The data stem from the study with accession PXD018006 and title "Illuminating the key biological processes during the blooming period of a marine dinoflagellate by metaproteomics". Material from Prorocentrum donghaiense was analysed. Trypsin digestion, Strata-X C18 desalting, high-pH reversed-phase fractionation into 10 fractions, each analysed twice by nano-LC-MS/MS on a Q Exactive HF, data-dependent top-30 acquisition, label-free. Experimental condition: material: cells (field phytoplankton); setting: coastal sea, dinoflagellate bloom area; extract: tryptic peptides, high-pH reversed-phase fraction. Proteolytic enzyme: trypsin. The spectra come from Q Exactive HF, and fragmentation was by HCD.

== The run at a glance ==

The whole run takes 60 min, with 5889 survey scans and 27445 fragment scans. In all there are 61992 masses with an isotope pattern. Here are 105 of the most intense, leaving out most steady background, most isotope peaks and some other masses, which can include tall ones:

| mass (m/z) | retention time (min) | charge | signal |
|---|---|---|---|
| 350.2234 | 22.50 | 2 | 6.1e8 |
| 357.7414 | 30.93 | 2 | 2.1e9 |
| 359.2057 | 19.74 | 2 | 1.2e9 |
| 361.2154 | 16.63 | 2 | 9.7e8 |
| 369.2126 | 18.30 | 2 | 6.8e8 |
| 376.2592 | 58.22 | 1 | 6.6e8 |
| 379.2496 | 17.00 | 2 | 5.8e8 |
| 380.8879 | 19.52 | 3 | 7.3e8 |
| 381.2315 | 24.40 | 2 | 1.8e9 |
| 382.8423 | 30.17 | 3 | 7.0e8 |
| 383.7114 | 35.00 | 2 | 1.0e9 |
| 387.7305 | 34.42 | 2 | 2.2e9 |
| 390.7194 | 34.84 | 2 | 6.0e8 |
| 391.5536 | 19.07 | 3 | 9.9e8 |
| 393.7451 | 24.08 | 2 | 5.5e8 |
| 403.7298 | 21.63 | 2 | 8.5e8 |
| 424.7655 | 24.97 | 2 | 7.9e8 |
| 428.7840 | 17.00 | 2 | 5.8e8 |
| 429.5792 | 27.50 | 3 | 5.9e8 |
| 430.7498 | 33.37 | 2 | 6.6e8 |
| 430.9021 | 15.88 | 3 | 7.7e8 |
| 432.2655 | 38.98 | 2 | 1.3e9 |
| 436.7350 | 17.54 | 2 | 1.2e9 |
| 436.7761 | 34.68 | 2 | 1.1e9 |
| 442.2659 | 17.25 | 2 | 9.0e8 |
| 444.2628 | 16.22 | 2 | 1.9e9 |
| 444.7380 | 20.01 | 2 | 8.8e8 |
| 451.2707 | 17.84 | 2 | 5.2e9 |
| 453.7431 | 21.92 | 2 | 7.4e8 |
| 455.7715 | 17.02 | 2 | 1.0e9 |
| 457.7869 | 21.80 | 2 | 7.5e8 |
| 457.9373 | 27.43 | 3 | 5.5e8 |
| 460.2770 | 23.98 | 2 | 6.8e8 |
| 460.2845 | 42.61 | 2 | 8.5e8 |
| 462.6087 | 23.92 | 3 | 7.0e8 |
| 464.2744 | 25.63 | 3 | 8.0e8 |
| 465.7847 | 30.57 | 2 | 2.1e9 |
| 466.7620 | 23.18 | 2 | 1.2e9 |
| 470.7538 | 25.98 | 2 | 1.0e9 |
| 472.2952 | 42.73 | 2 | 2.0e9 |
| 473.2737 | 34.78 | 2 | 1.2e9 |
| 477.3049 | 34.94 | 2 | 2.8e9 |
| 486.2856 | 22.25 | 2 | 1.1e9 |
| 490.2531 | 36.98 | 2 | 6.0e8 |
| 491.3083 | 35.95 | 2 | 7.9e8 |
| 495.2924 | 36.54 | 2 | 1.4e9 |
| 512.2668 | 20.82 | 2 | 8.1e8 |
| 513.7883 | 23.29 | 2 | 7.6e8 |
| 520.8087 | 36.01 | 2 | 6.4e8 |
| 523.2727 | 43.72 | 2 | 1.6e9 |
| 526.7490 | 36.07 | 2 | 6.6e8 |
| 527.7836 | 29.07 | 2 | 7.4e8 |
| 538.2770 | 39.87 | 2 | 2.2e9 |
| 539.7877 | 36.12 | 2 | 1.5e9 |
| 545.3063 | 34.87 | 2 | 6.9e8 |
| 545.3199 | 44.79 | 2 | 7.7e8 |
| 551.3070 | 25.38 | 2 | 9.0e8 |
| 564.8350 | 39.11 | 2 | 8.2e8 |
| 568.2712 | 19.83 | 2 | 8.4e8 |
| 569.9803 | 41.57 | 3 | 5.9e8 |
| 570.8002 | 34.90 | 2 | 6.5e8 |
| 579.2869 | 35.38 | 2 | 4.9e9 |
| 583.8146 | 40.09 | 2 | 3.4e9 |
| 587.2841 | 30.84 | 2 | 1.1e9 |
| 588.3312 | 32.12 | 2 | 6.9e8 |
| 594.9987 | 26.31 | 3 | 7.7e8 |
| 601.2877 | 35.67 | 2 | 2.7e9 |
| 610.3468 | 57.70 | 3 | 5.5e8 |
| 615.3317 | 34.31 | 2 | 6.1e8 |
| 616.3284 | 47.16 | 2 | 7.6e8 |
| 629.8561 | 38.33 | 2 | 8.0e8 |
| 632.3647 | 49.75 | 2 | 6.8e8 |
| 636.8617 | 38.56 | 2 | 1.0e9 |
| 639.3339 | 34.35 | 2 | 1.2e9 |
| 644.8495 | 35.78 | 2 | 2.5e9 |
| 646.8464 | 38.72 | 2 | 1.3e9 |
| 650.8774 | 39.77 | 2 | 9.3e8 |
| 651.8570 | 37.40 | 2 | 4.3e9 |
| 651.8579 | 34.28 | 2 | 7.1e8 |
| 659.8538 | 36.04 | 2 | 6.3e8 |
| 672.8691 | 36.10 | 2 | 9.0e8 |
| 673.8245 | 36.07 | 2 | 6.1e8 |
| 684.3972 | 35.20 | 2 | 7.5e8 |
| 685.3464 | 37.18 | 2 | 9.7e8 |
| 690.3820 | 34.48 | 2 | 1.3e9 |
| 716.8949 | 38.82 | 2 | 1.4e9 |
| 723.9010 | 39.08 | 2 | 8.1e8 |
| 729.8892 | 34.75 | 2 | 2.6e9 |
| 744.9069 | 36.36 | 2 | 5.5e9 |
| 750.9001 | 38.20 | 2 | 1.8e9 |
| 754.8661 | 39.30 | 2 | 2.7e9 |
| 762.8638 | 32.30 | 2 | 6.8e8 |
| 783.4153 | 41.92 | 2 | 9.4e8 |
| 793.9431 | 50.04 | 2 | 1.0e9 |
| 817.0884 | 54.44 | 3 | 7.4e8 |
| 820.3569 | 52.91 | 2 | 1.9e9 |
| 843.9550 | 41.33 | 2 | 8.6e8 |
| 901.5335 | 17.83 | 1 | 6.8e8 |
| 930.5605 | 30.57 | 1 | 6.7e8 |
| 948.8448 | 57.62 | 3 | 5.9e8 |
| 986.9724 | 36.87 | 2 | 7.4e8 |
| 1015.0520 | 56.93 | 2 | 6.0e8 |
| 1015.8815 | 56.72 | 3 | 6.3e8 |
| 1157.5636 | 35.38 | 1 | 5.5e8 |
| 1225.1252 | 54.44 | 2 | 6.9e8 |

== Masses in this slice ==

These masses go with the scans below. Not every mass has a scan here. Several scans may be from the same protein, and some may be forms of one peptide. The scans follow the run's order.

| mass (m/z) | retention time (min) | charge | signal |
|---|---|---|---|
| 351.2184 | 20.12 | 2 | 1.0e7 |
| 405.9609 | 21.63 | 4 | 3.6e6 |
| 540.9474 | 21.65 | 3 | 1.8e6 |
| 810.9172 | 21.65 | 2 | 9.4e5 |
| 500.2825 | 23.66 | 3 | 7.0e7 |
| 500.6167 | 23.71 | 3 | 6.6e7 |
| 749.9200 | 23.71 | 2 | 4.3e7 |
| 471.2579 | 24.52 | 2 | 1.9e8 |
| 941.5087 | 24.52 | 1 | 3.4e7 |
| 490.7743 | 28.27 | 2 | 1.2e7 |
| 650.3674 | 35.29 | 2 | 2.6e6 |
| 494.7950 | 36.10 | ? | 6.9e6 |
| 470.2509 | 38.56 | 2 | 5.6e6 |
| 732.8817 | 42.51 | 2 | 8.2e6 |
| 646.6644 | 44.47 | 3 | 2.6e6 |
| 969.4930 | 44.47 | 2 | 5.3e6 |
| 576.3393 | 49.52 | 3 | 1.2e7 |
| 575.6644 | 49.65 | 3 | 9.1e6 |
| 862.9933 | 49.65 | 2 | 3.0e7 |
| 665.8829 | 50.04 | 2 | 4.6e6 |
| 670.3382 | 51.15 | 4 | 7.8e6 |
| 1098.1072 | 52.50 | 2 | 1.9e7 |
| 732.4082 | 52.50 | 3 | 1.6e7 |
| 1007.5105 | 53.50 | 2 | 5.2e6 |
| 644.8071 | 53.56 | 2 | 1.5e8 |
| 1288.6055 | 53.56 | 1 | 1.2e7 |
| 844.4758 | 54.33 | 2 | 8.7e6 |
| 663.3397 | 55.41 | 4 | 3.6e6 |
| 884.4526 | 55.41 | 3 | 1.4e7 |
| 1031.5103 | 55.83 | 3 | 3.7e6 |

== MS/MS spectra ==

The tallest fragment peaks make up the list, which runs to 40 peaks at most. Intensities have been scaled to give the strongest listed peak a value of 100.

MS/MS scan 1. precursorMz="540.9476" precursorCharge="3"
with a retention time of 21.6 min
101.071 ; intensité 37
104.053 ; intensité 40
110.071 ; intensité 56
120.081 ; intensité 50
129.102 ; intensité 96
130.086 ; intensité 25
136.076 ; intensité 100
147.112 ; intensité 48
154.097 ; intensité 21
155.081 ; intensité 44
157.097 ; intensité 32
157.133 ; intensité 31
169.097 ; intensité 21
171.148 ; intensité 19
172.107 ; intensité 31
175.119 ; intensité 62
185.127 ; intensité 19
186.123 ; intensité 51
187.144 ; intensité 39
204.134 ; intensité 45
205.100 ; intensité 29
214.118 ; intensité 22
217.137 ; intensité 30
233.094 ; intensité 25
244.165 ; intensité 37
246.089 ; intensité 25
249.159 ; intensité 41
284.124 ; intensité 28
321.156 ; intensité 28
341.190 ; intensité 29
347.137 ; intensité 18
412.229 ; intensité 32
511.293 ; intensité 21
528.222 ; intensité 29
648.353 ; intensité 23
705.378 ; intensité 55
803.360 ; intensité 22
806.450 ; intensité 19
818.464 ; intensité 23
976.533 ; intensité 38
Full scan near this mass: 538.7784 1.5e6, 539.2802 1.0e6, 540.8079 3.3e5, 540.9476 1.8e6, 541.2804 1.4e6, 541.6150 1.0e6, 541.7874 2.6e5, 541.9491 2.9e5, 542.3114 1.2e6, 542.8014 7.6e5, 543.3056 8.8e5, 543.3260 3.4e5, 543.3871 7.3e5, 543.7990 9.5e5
Proposed peptides:
  QATMNVGTIGHVAHGK - confident
Source protein: protein-synthesizing GTPase (PCOR1329_LOCUS14272, A0ABN9QS96, Prorocentrum cordatum)
Identified fragments:
a1+ 101.071
imm M 104.053
imm H 110.071
y1-H2O+ 129.102
y1-NH3+ 130.086
y1+ 147.112
int(VG) 157.097
a2+ 172.107
y2-H2O+ 186.123
y2+ 204.134
int(TM-CO) 205.100
int(NV) 214.118
int(TM) 233.094
int(MN) 246.089
b3-NH3+ 284.124
y3+ 341.190
int(TMN) 347.137
y4+ 412.229
y5+ 511.293
b5-H2O+ 528.222
y6+ 648.353
y7+ 705.378
b8+ 803.360
y8+ 818.464
y10+ 976.533

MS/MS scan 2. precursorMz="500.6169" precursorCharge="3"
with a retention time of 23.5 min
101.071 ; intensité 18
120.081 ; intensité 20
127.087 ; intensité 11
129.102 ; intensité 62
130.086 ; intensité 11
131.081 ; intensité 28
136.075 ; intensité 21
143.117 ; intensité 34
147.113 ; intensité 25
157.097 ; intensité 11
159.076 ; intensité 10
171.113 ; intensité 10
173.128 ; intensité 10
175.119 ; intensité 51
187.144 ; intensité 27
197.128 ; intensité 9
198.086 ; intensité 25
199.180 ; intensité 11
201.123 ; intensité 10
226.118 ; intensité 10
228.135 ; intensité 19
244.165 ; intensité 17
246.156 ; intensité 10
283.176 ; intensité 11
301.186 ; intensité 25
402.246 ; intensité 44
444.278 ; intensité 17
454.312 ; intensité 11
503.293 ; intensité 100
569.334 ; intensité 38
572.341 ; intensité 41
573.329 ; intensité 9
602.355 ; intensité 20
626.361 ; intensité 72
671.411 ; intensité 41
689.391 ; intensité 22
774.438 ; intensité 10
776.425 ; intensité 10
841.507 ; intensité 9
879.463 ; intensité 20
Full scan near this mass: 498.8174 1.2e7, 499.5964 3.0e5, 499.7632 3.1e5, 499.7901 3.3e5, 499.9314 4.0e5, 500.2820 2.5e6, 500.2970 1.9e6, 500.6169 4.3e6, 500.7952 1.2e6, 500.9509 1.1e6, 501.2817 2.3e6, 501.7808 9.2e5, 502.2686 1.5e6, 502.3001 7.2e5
Proposed peptides:
  RVVVDGPSSVTGVAR selected as M+1 - confident
Source protein: Large ribosomal subunit protein eL14 domain-containing protein (PCOR1329_LOCUS5864, A0ABN9Q0M9, Prorocentrum cordatum)
Identified fragments:
b2-NH3++ 120.081
int(GV-CO) 129.102
int(TG-CO) 131.081
int(VA-CO) 143.117
int(GV) 157.097
int(TG) 159.076
int(VA) 171.113
int(VT-CO) 173.128
y1+ 175.119
int(VT) 201.123
int(GVA) 228.135
y2+ 246.156
y4+ 402.246
b4+ 454.312
y5+ 503.293
b5+ 569.334
y6+ 602.355
b6+ 626.361
y7+ 689.391
y8+ 776.425
b9-H2O+ 879.463

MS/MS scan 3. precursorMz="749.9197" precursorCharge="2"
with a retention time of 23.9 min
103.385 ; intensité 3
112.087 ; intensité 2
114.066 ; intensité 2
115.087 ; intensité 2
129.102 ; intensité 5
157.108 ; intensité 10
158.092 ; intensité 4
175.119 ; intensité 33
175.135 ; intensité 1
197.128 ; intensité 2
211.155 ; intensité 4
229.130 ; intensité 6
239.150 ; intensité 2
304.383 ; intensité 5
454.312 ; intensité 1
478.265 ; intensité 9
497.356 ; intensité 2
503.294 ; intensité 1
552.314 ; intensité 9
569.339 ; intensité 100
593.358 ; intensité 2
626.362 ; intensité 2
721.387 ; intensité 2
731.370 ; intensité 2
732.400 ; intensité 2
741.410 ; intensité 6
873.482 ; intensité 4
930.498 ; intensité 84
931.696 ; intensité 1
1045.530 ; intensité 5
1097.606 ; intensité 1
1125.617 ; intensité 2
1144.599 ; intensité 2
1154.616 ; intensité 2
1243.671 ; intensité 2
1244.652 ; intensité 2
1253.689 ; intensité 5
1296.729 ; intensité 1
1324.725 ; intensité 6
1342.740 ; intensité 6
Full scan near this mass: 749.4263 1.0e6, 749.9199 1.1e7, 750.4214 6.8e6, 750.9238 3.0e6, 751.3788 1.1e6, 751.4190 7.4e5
Proposed peptides:
  RVVVDGPSSVTGVAR - confident
Source protein: Large ribosomal subunit protein eL14 domain-containing protein (PCOR1329_LOCUS5864, A0ABN9Q0M9, Prorocentrum cordatum)
Identified fragments:
imm R-NH3 112.087
y1-H2O+ 157.108
y1-NH3+ 158.092
y1+ 175.119
y2-NH3+ 229.130
b2-NH3+ 239.150
b4+ 454.312
y5+ 503.294
b5-NH3+ 552.314
b5+ 569.339
b6+ 626.362
parent-NH3++ 741.410
y9+ 873.482
y10+ 930.498
y11+ 1045.530
b11+ 1097.606
y12+ 1144.599
b12+ 1154.616
y13+ 1243.671
b13+ 1253.689
a14+ 1296.729
b14+ 1324.725
y14+ 1342.740

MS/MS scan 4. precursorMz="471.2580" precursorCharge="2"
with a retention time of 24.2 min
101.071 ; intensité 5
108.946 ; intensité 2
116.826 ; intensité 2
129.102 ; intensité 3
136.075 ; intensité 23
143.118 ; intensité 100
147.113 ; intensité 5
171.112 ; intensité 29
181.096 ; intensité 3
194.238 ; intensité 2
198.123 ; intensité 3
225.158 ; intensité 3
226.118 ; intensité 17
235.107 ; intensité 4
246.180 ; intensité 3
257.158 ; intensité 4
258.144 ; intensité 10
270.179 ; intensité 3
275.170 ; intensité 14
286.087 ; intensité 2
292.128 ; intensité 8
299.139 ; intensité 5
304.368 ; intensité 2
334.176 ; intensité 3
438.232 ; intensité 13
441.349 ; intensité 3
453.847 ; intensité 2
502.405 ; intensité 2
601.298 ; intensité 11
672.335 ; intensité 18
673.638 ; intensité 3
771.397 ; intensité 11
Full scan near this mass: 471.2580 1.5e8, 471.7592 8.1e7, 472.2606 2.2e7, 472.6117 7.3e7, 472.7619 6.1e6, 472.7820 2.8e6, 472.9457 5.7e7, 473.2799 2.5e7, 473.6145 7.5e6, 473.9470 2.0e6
Proposed peptides:
  GIVAYYQK - confident
Source protein: PDZ domain-containing protein (PCOR1329_LOCUS12230, A0ABN9QIG8, Prorocentrum cordatum)
Identified fragments:
imm Q 101.071
y1-H2O+ 129.102
imm Y 136.075
a2+ 143.118
y1+ 147.113
b2+ 171.112
int(AY) 235.107
y2-H2O+ 257.158
y2-NH3+ 258.144
b3+ 270.179
y2+ 275.170
int(YQ) 292.128
int(VAY) 334.176
y3+ 438.232
y4+ 601.298
y5+ 672.335
y6+ 771.397

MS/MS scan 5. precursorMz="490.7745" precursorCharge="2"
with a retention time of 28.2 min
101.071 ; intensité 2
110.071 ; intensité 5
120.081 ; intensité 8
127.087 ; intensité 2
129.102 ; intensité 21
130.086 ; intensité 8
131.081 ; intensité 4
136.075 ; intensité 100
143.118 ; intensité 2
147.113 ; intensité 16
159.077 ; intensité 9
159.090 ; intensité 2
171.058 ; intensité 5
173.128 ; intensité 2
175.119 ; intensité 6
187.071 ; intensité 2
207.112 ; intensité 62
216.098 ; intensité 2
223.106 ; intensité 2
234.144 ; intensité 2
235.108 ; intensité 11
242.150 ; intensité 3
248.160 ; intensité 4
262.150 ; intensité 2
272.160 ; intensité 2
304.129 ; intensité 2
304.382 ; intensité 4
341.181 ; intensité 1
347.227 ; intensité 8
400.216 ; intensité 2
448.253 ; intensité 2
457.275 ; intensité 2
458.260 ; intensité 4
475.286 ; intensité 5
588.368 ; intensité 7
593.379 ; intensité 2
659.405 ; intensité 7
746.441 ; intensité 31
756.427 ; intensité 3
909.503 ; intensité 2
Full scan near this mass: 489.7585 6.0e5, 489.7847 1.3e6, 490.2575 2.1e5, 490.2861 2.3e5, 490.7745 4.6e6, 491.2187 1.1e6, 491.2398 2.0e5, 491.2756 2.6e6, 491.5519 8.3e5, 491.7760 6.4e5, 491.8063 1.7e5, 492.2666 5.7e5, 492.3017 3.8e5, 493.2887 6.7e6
Proposed peptides:
  AYSALQSLK - confident
Source protein: Uncharacterized protein (PCOR1329_LOCUS39794, A0ABN9TJT9, Prorocentrum cordatum)
Identified fragments:
imm Q 101.071
y1-H2O+ 129.102
y1-NH3+ 130.086
int(SA-CO) 131.081
imm Y 136.075
y1+ 147.113
int(SA) 159.077
a2+ 207.112
int(QS) 216.098
b2+ 235.108
int(LQ) 242.150
int(SAL) 272.160
b3-H2O+ 304.129
y3+ 347.227
int(SALQ) 400.216
y4-H2O+ 457.275
y4-NH3+ 458.260
y4+ 475.286
y5+ 588.368
y6+ 659.405
y7+ 746.441
y8+ 909.503

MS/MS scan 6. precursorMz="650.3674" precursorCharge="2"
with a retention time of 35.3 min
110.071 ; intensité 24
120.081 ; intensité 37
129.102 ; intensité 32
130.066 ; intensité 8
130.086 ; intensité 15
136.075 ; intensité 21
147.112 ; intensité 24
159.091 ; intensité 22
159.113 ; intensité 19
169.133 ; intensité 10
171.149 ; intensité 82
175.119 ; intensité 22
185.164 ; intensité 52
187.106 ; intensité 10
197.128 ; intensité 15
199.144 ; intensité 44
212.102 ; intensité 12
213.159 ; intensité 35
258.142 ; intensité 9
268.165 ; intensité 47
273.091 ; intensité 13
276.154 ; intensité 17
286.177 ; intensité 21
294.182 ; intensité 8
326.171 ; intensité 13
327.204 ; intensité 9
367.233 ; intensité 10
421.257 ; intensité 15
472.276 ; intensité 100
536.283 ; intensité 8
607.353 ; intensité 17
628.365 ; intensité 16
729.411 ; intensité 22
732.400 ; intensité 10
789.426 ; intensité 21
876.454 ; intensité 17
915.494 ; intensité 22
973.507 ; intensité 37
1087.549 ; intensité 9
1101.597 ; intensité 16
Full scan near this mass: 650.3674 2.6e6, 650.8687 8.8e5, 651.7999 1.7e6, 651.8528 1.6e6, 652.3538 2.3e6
Proposed peptides:
  VVSVWTGVPVEK - confident
Source protein: Clp R domain-containing protein (PCOR1329_LOCUS69694, A0ABN9WV57, Prorocentrum cordatum)
Identified fragments:
y1-H2O+ 129.102
y1-NH3+ 130.086
y1+ 147.112
imm W 159.091
int(VS-CO) 159.113
int(VP-CO) 169.133
a2+ 171.149
int(VS) 187.106
int(VP) 197.128
b2+ 199.144
y2-H2O+ 258.142
b3-H2O+ 268.165
y2+ 276.154
b3+ 286.177
int(PVE) 326.171
b4-H2O+ 367.233
y4+ 472.276
y6+ 628.365
y7+ 729.411
y8+ 915.494
y10+ 1101.597

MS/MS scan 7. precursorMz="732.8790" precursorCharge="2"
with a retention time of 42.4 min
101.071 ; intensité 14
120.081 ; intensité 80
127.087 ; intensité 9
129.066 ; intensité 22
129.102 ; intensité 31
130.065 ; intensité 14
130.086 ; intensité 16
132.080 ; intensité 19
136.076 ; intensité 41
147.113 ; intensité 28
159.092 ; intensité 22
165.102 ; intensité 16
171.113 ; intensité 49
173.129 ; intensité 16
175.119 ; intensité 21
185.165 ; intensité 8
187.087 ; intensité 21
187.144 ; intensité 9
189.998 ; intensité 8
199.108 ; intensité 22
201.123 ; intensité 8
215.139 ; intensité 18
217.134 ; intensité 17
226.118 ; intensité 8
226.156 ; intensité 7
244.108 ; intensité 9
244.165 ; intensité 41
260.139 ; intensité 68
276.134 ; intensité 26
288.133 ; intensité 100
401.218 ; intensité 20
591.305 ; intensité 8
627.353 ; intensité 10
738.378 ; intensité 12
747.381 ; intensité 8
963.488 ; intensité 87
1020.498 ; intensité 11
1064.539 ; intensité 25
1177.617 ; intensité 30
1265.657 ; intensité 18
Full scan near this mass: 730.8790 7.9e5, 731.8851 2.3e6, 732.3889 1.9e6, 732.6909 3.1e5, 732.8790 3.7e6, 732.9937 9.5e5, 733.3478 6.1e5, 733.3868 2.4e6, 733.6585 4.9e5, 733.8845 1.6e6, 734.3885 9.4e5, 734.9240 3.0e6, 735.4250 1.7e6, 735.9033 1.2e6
Proposed peptides:
  TWLTPQFSVTER - confident
Source protein: Chitin deacetylase (PCOR1329_LOCUS15897, A0ABN9QXS7, Prorocentrum cordatum)
Identified fragments:
imm Q 101.071
imm F 120.081
imm W 159.092
int(TP-CO) 171.113
int(VT-CO) 173.129
y1+ 175.119
int(LT-CO) 187.144
int(TP) 199.108
int(VT) 201.123
int(LT) 215.139
int(PQ) 226.118
a2+ 260.139
int(QF) 276.134
b2+ 288.133
b3+ 401.218
y5+ 591.305
y6+ 738.378
y8+ 963.488
y9+ 1064.539
y10+ 1177.617

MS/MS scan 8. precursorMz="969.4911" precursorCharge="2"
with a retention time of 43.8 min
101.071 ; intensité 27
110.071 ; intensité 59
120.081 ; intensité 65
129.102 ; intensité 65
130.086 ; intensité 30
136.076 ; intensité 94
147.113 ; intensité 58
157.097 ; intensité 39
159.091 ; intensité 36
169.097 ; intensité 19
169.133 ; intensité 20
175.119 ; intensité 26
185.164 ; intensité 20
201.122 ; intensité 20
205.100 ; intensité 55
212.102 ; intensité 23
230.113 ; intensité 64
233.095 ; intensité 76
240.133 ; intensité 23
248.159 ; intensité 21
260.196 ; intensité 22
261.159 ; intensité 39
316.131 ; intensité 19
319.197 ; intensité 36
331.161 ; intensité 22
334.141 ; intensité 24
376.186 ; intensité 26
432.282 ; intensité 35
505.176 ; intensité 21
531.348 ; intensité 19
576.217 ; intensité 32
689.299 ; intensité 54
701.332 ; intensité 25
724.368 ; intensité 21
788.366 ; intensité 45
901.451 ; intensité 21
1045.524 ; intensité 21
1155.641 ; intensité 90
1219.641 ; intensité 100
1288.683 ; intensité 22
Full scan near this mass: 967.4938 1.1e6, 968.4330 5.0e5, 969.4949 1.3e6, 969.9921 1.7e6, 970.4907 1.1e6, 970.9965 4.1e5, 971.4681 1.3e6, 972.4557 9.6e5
Proposed peptides: unassigned

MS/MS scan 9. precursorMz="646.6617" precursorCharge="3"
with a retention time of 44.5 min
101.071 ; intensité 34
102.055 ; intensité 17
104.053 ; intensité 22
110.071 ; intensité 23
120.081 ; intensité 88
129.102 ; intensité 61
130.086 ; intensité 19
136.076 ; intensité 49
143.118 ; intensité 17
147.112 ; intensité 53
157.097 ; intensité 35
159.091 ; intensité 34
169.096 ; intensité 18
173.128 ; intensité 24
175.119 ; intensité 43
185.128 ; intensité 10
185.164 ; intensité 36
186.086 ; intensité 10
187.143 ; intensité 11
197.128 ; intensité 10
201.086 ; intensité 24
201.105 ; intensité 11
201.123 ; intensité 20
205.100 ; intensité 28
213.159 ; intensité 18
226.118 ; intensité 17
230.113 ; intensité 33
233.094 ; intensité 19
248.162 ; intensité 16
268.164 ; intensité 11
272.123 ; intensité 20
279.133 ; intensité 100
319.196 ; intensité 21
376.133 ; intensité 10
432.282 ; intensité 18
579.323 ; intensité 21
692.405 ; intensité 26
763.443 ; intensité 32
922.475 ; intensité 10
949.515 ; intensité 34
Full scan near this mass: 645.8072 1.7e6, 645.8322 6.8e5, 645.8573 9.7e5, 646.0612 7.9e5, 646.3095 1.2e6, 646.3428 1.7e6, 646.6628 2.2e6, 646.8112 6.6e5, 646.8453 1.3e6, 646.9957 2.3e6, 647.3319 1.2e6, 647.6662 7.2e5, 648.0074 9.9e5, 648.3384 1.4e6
Proposed peptides: not identified

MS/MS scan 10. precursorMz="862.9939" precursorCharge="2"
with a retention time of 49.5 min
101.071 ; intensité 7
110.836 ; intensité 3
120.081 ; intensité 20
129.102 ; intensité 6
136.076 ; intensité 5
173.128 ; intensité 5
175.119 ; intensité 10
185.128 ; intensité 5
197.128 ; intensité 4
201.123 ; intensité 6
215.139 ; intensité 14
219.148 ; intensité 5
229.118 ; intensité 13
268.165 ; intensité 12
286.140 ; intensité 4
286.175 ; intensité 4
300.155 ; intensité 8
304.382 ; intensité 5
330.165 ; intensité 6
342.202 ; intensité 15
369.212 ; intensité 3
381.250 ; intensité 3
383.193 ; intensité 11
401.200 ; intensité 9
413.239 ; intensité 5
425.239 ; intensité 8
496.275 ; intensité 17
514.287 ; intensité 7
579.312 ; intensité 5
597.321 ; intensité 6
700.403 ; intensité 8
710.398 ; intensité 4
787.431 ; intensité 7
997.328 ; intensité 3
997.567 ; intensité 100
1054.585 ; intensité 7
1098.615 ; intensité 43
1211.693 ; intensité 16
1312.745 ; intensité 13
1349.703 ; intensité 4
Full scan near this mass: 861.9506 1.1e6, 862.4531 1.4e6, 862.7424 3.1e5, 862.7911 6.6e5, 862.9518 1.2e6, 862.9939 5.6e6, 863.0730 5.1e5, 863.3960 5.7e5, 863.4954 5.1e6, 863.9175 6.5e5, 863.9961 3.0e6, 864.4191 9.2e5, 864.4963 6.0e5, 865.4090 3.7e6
Proposed peptides:
  LDIATLTPLSPEVISR - confident
Source protein: a variant or close relative of protein-synthesizing GTPase (PCOR1329_LOCUS14272, A0ABN9QS96, Prorocentrum cordatum)
Identified fragments:
y1+ 175.119
int(IA) 185.128
int(TL-H2O) 197.128
a2+ 201.123
int(TL) 215.139
b2+ 229.118
int(IAT-H2O) 268.165
int(IAT) 286.175
int(DIA) 300.155
b3+ 342.202
int(DIAT) 401.200
b4+ 413.239
b5-H2O+ 496.275
b5+ 514.287
y6+ 700.403
y7+ 787.431
y9+ 997.567
y10+ 1098.615
y11+ 1211.693
y12+ 1312.745

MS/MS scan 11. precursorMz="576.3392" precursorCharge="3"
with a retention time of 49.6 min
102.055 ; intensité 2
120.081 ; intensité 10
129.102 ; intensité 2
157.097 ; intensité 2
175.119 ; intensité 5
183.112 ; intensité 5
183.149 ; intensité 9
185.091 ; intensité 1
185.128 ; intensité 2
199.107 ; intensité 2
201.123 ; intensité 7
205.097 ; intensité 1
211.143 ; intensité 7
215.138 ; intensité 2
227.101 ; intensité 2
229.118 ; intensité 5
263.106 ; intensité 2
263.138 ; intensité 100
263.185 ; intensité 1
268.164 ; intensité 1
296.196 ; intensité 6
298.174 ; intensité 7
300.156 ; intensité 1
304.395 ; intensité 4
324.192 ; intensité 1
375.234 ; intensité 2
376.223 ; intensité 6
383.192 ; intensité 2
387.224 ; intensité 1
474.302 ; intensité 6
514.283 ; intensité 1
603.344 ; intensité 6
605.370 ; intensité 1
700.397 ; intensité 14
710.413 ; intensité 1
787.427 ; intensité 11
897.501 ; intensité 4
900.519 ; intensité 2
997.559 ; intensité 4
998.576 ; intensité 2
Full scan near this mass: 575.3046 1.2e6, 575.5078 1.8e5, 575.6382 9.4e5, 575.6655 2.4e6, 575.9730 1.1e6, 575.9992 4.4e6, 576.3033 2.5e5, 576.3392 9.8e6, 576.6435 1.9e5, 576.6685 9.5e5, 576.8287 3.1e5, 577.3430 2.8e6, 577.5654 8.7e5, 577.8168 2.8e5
Proposed peptides:
  LDIATLTPLSPEVISR selected as M+2 - fairly confident
Source protein: a variant or close relative of protein-synthesizing GTPase (PCOR1329_LOCUS14272, A0ABN9QS96, Prorocentrum cordatum)
Identified fragments:
imm E 102.055
y1+ 175.119
a2+ 201.123
b2+ 229.118
int(PLS) 298.174
int(DIA) 300.156
b3-H2O+ 324.192
y3+ 375.234
int(ATLT) 387.224
y4+ 474.302
b5+ 514.283
y5+ 603.344
y6+ 700.397
b7-H2O+ 710.413
y7+ 787.427
y8+ 900.519
y9+ 997.559

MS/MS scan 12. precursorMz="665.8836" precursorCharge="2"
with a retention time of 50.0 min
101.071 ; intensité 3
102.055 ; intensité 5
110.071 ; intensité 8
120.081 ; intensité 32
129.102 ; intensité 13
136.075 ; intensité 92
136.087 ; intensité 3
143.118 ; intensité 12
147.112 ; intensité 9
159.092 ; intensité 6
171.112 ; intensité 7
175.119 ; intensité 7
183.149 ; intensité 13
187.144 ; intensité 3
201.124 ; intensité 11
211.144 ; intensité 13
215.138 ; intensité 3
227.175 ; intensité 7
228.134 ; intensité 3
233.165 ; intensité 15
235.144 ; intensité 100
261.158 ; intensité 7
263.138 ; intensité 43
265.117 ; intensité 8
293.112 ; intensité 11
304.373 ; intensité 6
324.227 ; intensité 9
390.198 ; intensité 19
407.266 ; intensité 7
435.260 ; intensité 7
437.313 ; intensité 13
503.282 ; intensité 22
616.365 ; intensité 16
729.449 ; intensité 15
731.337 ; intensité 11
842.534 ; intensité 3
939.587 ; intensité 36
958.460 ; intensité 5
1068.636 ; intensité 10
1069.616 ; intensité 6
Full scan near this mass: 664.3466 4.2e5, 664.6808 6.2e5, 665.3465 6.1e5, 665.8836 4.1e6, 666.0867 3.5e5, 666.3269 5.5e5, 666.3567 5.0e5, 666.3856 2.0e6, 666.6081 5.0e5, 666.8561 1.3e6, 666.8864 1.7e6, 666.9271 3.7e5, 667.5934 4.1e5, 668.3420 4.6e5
Proposed peptides:
  VYEPLLLLGADK - confident
Source protein: PDZ domain-containing protein (PCOR1329_LOCUS12230, A0ABN9QIG8, Prorocentrum cordatum)
Identified fragments:
imm E 102.055
y1-H2O+ 129.102
imm Y 136.075
int(LG-CO) 143.118
y1+ 147.112
int(LG) 171.112
int(PL-CO) 183.149
int(PL) 211.144
int(LL) 227.175
a2+ 235.144
b2+ 263.138
int(YE-CO) 265.117
int(YE) 293.112
int(PLL) 324.227
y4+ 390.198
int(PLLL) 437.313
y5+ 503.282
y6+ 616.365
y7+ 729.449
y8+ 842.534
y9+ 939.587
y10+ 1068.636

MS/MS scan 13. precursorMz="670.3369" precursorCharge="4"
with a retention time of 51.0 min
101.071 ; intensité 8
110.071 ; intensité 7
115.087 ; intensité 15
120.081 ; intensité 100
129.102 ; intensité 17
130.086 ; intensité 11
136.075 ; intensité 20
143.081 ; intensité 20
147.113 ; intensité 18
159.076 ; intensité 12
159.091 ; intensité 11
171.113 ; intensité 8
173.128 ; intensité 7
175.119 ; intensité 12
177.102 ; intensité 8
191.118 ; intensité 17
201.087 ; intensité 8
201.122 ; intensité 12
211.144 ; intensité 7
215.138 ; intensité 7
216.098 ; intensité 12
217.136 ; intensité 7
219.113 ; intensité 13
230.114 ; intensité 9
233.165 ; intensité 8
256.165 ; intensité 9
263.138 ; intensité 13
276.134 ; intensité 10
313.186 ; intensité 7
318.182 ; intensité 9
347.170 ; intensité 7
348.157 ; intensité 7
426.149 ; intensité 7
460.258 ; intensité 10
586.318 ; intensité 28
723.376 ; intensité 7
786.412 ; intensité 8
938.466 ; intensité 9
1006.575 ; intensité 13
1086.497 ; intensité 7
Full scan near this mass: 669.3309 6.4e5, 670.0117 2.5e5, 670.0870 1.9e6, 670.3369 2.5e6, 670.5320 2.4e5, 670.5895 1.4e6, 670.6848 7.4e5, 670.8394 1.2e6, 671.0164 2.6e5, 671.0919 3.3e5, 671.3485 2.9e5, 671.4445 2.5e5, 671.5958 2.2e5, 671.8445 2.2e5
Proposed peptides:
  AALGFISGSLTGAFAEVM(ox)TNHPDQVK selected as M+1 - fairly confident
Source protein: a variant or close relative of Mitochondrial carrier protein (PCOR1329_LOCUS9271, A0ABN9QA02, Prorocentrum cordatum)
Identified fragments:
imm Q 101.071
imm H 110.071
a2+ 115.087
imm F 120.081
y1-H2O+ 129.102
y1-NH3+ 130.086
b2+ 143.081
y1+ 147.113
int(TG) 159.076
int(LG) 171.113
int(IS-CO) 173.128
int(AF-CO) 191.118
int(AE) 201.087
int(IS) 201.122
int(LT) 215.138
int(TN) 216.098
int(AF) 219.113
int(TGA) 230.114
b3+ 256.165
int(GAF) 276.134
b4+ 313.186
int(LGF) 318.182
int(GAFA) 347.170
int(FAE) 348.157
b5+ 460.258
y5+ 586.318
y6+ 723.376
b9-H2O+ 786.412
y8+ 938.466

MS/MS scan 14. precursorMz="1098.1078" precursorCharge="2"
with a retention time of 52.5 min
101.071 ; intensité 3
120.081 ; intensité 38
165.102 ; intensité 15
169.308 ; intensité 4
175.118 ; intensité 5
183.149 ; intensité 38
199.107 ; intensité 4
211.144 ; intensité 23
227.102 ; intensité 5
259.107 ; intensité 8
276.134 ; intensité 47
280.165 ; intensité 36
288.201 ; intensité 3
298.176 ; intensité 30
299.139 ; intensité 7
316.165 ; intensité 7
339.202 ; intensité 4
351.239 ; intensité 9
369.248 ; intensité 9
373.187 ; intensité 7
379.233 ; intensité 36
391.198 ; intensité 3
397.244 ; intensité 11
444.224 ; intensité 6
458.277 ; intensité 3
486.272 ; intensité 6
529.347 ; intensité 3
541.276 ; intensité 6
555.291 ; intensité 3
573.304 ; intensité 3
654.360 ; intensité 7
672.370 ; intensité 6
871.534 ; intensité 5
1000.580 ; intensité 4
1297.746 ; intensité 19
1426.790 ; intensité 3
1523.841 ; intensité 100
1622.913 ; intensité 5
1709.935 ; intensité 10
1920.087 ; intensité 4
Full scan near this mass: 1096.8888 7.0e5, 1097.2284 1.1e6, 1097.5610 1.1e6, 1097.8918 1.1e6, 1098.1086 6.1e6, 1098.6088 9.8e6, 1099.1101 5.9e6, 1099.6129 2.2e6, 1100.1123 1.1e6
Proposed peptides:
  FQPISVPEPTVEQTIQILR - confident
Source protein: Clp R domain-containing protein (PCOR1329_LOCUS69694, A0ABN9WV57, Prorocentrum cordatum)
Identified fragments:
imm Q 101.071
imm F 120.081
y1+ 175.118
int(PI-CO) 183.149
int(PT) 199.107
int(PI) 211.144
int(PE) 227.102
b2-NH3+ 259.107
b2+ 276.134
int(PIS-H2O) 280.165
y2+ 288.201
int(PIS) 298.176
int(QPI) 339.202
b3+ 373.187
int(PISV) 397.244
a4+ 458.277
b4+ 486.272
y4+ 529.347
b5-H2O+ 555.291
b5+ 573.304
b6-H2O+ 654.360
b6+ 672.370
y7+ 871.534
y8+ 1000.580
y11+ 1297.746
y12+ 1426.790
y13+ 1523.841
y14+ 1622.913
y15+ 1709.935
y17+ 1920.087

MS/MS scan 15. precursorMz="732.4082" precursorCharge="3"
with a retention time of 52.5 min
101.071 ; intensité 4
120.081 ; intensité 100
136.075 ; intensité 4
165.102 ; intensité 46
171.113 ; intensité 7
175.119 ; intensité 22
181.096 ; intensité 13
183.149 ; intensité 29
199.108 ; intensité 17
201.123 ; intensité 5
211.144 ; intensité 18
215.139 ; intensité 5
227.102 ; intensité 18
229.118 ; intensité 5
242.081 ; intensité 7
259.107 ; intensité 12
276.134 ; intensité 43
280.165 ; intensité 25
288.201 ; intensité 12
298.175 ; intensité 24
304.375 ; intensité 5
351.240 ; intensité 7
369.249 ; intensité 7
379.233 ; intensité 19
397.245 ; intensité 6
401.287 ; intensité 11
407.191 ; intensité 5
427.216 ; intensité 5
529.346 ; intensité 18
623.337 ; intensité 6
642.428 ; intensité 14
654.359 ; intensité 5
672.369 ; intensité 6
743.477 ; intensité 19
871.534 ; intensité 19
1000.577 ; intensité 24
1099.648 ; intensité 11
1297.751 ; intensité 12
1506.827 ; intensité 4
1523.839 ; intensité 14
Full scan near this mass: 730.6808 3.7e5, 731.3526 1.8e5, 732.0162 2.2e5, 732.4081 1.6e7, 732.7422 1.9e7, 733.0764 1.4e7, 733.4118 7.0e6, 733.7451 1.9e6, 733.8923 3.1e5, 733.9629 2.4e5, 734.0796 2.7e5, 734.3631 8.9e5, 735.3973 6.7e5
Same neutral mass as scan 14, in a different charge state and at about the same time. Recurring here: that scan's b6+, y1+, y2+, y4+, y7+, y8+, y11+ and y13+.
Proposed peptides:
  FQPISVPEPTVEQTIQILR - confident
Source protein: Clp R domain-containing protein (PCOR1329_LOCUS69694, A0ABN9WV57, Prorocentrum cordatum)
Identified fragments:
imm Q 101.071
imm F 120.081
int(PT-CO) 171.113
y1+ 175.119
int(PT-H2O) 181.096
int(PI-CO) 183.149
int(PT) 199.108
int(IS) 201.123
int(PI) 211.144
int(TI) 215.139
int(PE) 227.102
int(VE) 229.118
b2-NH3+ 259.107
b2+ 276.134
int(PIS-H2O) 280.165
y2+ 288.201
int(PIS) 298.175
int(PISV) 397.245
y3+ 401.287
int(EPTV) 427.216
y4+ 529.346
int(PISVPE) 623.337
y5+ 642.428
b6-H2O+ 654.359
b6+ 672.369
y6+ 743.477
y7+ 871.534
y8+ 1000.577
y9+ 1099.648
y11+ 1297.751
y13+ 1523.839

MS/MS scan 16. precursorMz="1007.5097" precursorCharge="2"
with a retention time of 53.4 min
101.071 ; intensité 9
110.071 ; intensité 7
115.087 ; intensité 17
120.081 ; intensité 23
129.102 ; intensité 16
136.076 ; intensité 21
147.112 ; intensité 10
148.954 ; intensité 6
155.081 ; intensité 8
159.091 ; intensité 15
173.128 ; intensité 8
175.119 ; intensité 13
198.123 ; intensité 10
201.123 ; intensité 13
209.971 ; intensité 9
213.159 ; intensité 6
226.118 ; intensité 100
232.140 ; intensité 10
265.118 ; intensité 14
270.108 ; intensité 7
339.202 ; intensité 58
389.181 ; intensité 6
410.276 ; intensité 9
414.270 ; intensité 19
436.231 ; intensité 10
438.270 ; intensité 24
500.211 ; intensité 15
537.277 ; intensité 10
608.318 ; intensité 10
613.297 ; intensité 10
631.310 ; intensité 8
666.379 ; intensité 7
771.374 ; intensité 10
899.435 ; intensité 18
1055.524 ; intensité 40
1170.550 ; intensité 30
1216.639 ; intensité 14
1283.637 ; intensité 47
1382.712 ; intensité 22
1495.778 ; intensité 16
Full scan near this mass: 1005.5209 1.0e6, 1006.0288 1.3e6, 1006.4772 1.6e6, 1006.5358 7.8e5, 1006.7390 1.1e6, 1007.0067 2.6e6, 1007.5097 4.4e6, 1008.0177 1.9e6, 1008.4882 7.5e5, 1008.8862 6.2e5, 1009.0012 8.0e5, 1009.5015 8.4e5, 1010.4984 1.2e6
Proposed peptides:
  EYPQLVLDGVQYATGFGR selected as M+1 - confident
Source protein: Uncharacterized protein (PCOR1329_LOCUS39794, A0ABN9TJT9, Prorocentrum cordatum)
Identified fragments:
imm Q 101.071
imm F 120.081
imm Y 136.076
y1+ 175.119
int(PQ-CO) 198.123
int(LV) 213.159
int(PQ) 226.118
y2+ 232.140
a2+ 265.118
int(PQL) 339.202
int(YPQ) 389.181
y4+ 436.231
int(PQLV) 438.270
b4-H2O+ 500.211
y5+ 537.277
y6+ 608.318
b5-H2O+ 613.297
b5+ 631.310
int(PQLVLD) 666.379
y7+ 771.374
y8+ 899.435
y10+ 1055.524
y11+ 1170.550
y12+ 1283.637
y13+ 1382.712
y14+ 1495.778

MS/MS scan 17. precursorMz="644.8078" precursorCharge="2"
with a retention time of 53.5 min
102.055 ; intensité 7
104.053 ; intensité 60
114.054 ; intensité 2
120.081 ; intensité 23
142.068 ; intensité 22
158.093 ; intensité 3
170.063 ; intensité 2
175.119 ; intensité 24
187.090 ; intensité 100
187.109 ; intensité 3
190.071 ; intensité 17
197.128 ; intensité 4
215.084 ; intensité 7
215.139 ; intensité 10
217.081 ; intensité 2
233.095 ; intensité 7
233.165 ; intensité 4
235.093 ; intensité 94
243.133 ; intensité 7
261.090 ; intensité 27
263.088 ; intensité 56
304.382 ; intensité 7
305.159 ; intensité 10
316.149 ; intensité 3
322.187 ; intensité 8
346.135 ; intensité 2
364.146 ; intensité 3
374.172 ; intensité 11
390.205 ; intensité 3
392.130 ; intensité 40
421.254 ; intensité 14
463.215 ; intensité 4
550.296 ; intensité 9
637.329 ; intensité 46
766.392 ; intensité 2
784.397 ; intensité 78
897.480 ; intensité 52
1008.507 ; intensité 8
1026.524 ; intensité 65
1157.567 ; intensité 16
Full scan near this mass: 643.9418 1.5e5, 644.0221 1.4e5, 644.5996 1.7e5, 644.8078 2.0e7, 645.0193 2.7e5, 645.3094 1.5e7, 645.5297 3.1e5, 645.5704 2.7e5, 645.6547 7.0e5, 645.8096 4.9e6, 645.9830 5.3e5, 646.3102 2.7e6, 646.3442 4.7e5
Proposed peptides:
  MMELFSEVFR - confident
Source protein: Serine/threonine-protein phosphatase (PCOR1329_LOCUS77644, A0ABN9XQ91, Prorocentrum cordatum)
Identified fragments:
imm E 102.055
imm M 104.053
imm F 120.081
y1-NH3+ 158.093
y1+ 175.119
int(EL-CO) 215.139
int(SE) 217.081
int(ME-CO) 233.095
a2+ 235.093
int(EL) 243.133
int(ME) 261.090
b2+ 263.088
y2-NH3+ 305.159
int(SEV) 316.149
y2+ 322.187
int(MEL) 374.172
int(ELF) 390.205
b3+ 392.130
y3+ 421.254
int(FSEV) 463.215
y4+ 550.296
y5+ 637.329
y6-H2O+ 766.392
y6+ 784.397
y7+ 897.480
y8-H2O+ 1008.507
y8+ 1026.524
y9+ 1157.567

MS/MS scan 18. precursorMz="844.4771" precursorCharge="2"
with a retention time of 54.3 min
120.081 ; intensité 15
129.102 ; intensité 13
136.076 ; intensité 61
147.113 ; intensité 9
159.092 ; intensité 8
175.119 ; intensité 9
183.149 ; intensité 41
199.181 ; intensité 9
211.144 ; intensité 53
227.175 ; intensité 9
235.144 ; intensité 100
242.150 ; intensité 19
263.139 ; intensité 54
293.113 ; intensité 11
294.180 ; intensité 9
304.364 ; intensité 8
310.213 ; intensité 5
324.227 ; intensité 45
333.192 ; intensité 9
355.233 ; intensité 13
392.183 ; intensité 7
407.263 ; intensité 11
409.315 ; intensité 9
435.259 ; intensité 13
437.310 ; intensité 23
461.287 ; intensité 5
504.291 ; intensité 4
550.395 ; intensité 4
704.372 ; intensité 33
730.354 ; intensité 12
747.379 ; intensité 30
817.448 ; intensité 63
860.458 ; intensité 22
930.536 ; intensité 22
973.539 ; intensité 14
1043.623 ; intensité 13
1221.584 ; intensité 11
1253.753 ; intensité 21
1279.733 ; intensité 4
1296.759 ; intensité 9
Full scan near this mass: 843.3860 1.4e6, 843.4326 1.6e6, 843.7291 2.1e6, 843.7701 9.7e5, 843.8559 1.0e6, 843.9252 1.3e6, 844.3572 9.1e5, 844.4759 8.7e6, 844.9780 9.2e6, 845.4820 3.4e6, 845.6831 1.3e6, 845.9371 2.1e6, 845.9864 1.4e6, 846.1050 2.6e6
Proposed peptides:
  VYEPLLLLGADK(carb)WK - doubtful
Source protein: PDZ domain-containing protein (PCOR1329_LOCUS12230, A0ABN9QIG8, Prorocentrum cordatum), if the peptide is right
Identified fragments:
y1-H2O+ 129.102
imm Y 136.076
y1+ 147.113
imm W 159.092
int(PL-CO) 183.149
int(LL-CO) 199.181
int(PL) 211.144
int(LL) 227.175
a2+ 235.144
int(LGA) 242.150
b2+ 263.139
int(YE) 293.113
int(PLL) 324.227
y2+ 333.192
int(LLGA) 355.233
b3+ 392.183
int(PLLL) 437.310
y3+ 504.291
int(PLLLL) 550.395
y6-NH3+ 730.354
y6+ 747.379
y7+ 860.458
y8+ 973.539
y11-NH3+ 1279.733
y11+ 1296.759

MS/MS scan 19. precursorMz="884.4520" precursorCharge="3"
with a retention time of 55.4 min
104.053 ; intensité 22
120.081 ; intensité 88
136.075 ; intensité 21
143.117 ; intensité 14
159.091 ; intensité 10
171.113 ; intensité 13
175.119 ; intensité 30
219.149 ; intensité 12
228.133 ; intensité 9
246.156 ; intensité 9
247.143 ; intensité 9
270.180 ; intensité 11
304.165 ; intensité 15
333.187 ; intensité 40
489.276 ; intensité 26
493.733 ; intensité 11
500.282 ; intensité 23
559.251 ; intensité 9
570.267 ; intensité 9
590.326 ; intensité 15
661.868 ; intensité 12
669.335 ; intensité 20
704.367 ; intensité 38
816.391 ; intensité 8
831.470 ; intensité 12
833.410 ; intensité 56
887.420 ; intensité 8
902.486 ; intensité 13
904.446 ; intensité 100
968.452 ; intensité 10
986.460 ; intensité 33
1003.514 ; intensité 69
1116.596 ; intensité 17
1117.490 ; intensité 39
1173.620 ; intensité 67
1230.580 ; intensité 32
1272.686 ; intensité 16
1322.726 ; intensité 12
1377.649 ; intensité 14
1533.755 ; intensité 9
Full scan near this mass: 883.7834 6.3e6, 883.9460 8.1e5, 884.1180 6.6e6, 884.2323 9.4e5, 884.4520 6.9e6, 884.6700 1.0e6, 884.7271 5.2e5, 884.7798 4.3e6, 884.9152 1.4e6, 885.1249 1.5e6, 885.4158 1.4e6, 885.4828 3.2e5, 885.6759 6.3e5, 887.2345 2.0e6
Proposed peptides:
  LGHDFVSTEMLFVGIVAENTGVSAR selected as M+2 - confident
Source protein: Clp R domain-containing protein (PCOR1329_LOCUS69694, A0ABN9WV57, Prorocentrum cordatum)
Identified fragments:
imm M 104.053
imm F 120.081
a2+ 143.117
b2+ 171.113
y1+ 175.119
int(FV-CO) 219.149
y2+ 246.156
int(FV) 247.143
int(VGI) 270.180
int(FVG) 304.165
y3+ 333.187
y5+ 489.276
b9++ 493.733
b10++ 559.251
b5+ 570.267
y6+ 590.326
b6+ 669.335
y7+ 704.367
y8-NH3+ 816.391
y8+ 833.410
y9-NH3+ 887.420
y9+ 904.446
b9-H2O+ 968.452
b9+ 986.460
y10+ 1003.514
y11+ 1116.596
b10+ 1117.490
y12+ 1173.620
b11+ 1230.580
y13+ 1272.686
b12+ 1377.649

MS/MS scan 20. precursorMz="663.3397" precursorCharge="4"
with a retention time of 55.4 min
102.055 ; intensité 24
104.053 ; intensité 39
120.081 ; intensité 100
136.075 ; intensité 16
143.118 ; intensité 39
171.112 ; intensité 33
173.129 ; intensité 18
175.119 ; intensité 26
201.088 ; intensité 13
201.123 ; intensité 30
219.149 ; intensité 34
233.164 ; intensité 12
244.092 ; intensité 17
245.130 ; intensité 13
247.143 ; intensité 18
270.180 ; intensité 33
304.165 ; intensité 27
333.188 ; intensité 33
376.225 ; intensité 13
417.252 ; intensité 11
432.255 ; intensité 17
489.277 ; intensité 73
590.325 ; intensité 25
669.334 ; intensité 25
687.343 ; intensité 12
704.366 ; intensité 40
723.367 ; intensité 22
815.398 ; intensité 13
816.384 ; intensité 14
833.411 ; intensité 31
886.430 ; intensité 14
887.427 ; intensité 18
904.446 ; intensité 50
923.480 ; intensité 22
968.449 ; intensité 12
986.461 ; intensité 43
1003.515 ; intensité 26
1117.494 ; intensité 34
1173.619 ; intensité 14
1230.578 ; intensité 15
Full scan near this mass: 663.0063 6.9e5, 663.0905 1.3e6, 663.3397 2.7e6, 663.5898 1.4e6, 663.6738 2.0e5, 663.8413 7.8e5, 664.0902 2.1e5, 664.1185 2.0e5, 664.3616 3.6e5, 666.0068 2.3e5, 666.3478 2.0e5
Proposed peptides:
  LGHDFVSTEMLFVGIVAENTGVSAR selected as M+1 - confident
Source protein: Clp R domain-containing protein (PCOR1329_LOCUS69694, A0ABN9WV57, Prorocentrum cordatum)
Identified fragments:
imm E 102.055
imm M 104.053
imm F 120.081
a2+ 143.118
b2+ 171.112
y1+ 175.119
int(AE) 201.088
int(FV-CO) 219.149
int(EN) 244.092
int(ML) 245.130
int(FV) 247.143
int(VGI) 270.180
int(FVG) 304.165
y3+ 333.188
int(LFVG) 417.252
y4+ 432.255
y5+ 489.277
y6+ 590.325
b6+ 669.334
y7-NH3+ 687.343
y7+ 704.366
y8-H2O+ 815.398
y8-NH3+ 816.384
y8+ 833.411
y9-H2O+ 886.430
y9-NH3+ 887.427
y9+ 904.446
b9-H2O+ 968.449
b9+ 986.461
y10+ 1003.515
b10+ 1117.494
y12+ 1173.619
b11+ 1230.578

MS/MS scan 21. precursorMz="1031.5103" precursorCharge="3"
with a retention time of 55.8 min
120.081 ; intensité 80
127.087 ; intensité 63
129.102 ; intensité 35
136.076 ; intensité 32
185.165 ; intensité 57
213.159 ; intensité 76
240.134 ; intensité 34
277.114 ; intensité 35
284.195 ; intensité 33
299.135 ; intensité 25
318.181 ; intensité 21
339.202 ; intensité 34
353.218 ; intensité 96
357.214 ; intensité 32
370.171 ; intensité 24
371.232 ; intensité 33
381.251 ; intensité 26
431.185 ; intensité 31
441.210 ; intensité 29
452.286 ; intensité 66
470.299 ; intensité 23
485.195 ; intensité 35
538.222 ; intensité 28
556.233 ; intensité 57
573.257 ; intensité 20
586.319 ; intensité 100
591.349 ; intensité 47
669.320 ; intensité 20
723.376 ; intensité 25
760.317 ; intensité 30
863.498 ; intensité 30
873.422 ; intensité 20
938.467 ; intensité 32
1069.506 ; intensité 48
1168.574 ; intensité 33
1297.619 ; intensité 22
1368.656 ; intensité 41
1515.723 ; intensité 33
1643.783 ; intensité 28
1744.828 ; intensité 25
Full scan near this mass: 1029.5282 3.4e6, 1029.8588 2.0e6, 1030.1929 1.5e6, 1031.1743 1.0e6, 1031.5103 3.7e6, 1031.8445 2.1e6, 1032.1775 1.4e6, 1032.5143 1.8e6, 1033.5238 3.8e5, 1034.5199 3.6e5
Proposed peptides: none found

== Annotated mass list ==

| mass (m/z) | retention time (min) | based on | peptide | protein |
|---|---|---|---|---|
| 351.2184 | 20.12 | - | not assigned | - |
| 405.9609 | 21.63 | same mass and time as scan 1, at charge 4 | QATMNVGTIGHVAHGK | protein-synthesizing GTPase (A0ABN9QS96) |
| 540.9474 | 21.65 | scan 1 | QATMNVGTIGHVAHGK | protein-synthesizing GTPase (A0ABN9QS96) |
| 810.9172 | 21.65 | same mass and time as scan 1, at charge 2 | QATMNVGTIGHVAHGK | protein-synthesizing GTPase (A0ABN9QS96) |
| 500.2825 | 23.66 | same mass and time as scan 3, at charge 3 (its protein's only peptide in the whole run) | RVVVDGPSSVTGVAR | Large ribosomal subunit protein eL14 domain-containing protein (A0ABN9Q0M9) (rests on one peptide) |
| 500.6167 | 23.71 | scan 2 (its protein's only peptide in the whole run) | RVVVDGPSSVTGVAR selected as M+1 | Large ribosomal subunit protein eL14 domain-containing protein (A0ABN9Q0M9) (rests on one peptide) |
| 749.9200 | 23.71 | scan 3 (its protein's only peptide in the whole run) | RVVVDGPSSVTGVAR | Large ribosomal subunit protein eL14 domain-containing protein (A0ABN9Q0M9) (rests on one peptide) |
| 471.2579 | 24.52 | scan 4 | GIVAYYQK | PDZ domain-containing protein (A0ABN9QIG8) |
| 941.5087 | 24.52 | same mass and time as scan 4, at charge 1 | GIVAYYQK | PDZ domain-containing protein (A0ABN9QIG8) |
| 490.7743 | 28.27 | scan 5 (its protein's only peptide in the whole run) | AYSALQSLK | Uncharacterized protein (A0ABN9TJT9) (rests on one peptide) |
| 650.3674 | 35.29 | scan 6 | VVSVWTGVPVEK | Clp R domain-containing protein (A0ABN9WV57) |
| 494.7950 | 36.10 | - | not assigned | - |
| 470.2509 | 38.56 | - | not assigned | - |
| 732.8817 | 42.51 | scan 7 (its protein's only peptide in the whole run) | TWLTPQFSVTER | Chitin deacetylase (A0ABN9QXS7) (rests on one peptide) |
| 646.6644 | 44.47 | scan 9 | not assigned | - |
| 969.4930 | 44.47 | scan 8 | not assigned | - |
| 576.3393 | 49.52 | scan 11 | LDIATLTPLSPEVISR selected as M+2 | a variant or close relative of protein-synthesizing GTPase (A0ABN9QS96) |
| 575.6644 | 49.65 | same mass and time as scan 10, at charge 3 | LDIATLTPLSPEVISR | a variant or close relative of protein-synthesizing GTPase (A0ABN9QS96) |
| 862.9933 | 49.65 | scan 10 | LDIATLTPLSPEVISR | a variant or close relative of protein-synthesizing GTPase (A0ABN9QS96) |
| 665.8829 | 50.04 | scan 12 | VYEPLLLLGADK | PDZ domain-containing protein (A0ABN9QIG8) |
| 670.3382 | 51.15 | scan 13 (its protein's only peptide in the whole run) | AALGFISGSLTGAFAEVM(ox)TNHPDQVK selected as M+1 | a variant or close relative of Mitochondrial carrier protein (A0ABN9QA02) (rests on one peptide) |
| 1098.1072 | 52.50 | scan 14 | FQPISVPEPTVEQTIQILR | Clp R domain-containing protein (A0ABN9WV57) |
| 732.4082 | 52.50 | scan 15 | FQPISVPEPTVEQTIQILR | Clp R domain-containing protein (A0ABN9WV57) |
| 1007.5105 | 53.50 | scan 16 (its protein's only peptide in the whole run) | EYPQLVLDGVQYATGFGR selected as M+1 | Uncharacterized protein (A0ABN9TJT9) (rests on one peptide) |
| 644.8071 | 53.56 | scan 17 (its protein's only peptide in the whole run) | MMELFSEVFR | Serine/threonine-protein phosphatase (A0ABN9XQ91) (rests on one peptide) |
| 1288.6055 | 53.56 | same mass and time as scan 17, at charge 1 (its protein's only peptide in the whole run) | MMELFSEVFR | Serine/threonine-protein phosphatase (A0ABN9XQ91) (rests on one peptide) |
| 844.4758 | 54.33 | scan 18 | VYEPLLLLGADK(carb)WK (only a guess) | PDZ domain-containing protein (A0ABN9QIG8), if the peptide is right |
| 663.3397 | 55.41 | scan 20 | LGHDFVSTEMLFVGIVAENTGVSAR selected as M+1 | Clp R domain-containing protein (A0ABN9WV57) |
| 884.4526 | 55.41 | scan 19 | LGHDFVSTEMLFVGIVAENTGVSAR selected as M+2 | Clp R domain-containing protein (A0ABN9WV57) |
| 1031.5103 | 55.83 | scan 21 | not assigned | - |

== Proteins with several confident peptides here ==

- Scans 1, 10 and 11: 2 peptides of protein-synthesizing GTPase (PCOR1329_LOCUS14272, A0ABN9QS96, Prorocentrum cordatum) or of its close relatives.
- Scans 4 and 12: 2 peptides of PDZ domain-containing protein (PCOR1329_LOCUS12230, A0ABN9QIG8, Prorocentrum cordatum). These scans cover residues 56-67 and 96-103 of its 764 residues. Scan 18 may belong here too.
- Scans 5 and 16: 2 peptides of Uncharacterized protein (PCOR1329_LOCUS39794, A0ABN9TJT9, Prorocentrum cordatum). These scans cover residues 112-120 and 253-270 of its 294 residues.
- Scans 6, 14, 15, 19 and 20: 3 peptides of Clp R domain-containing protein (PCOR1329_LOCUS69694, A0ABN9WV57, Prorocentrum cordatum). These scans cover residues 71-95, 392-410 and 572-583 of its 629 residues.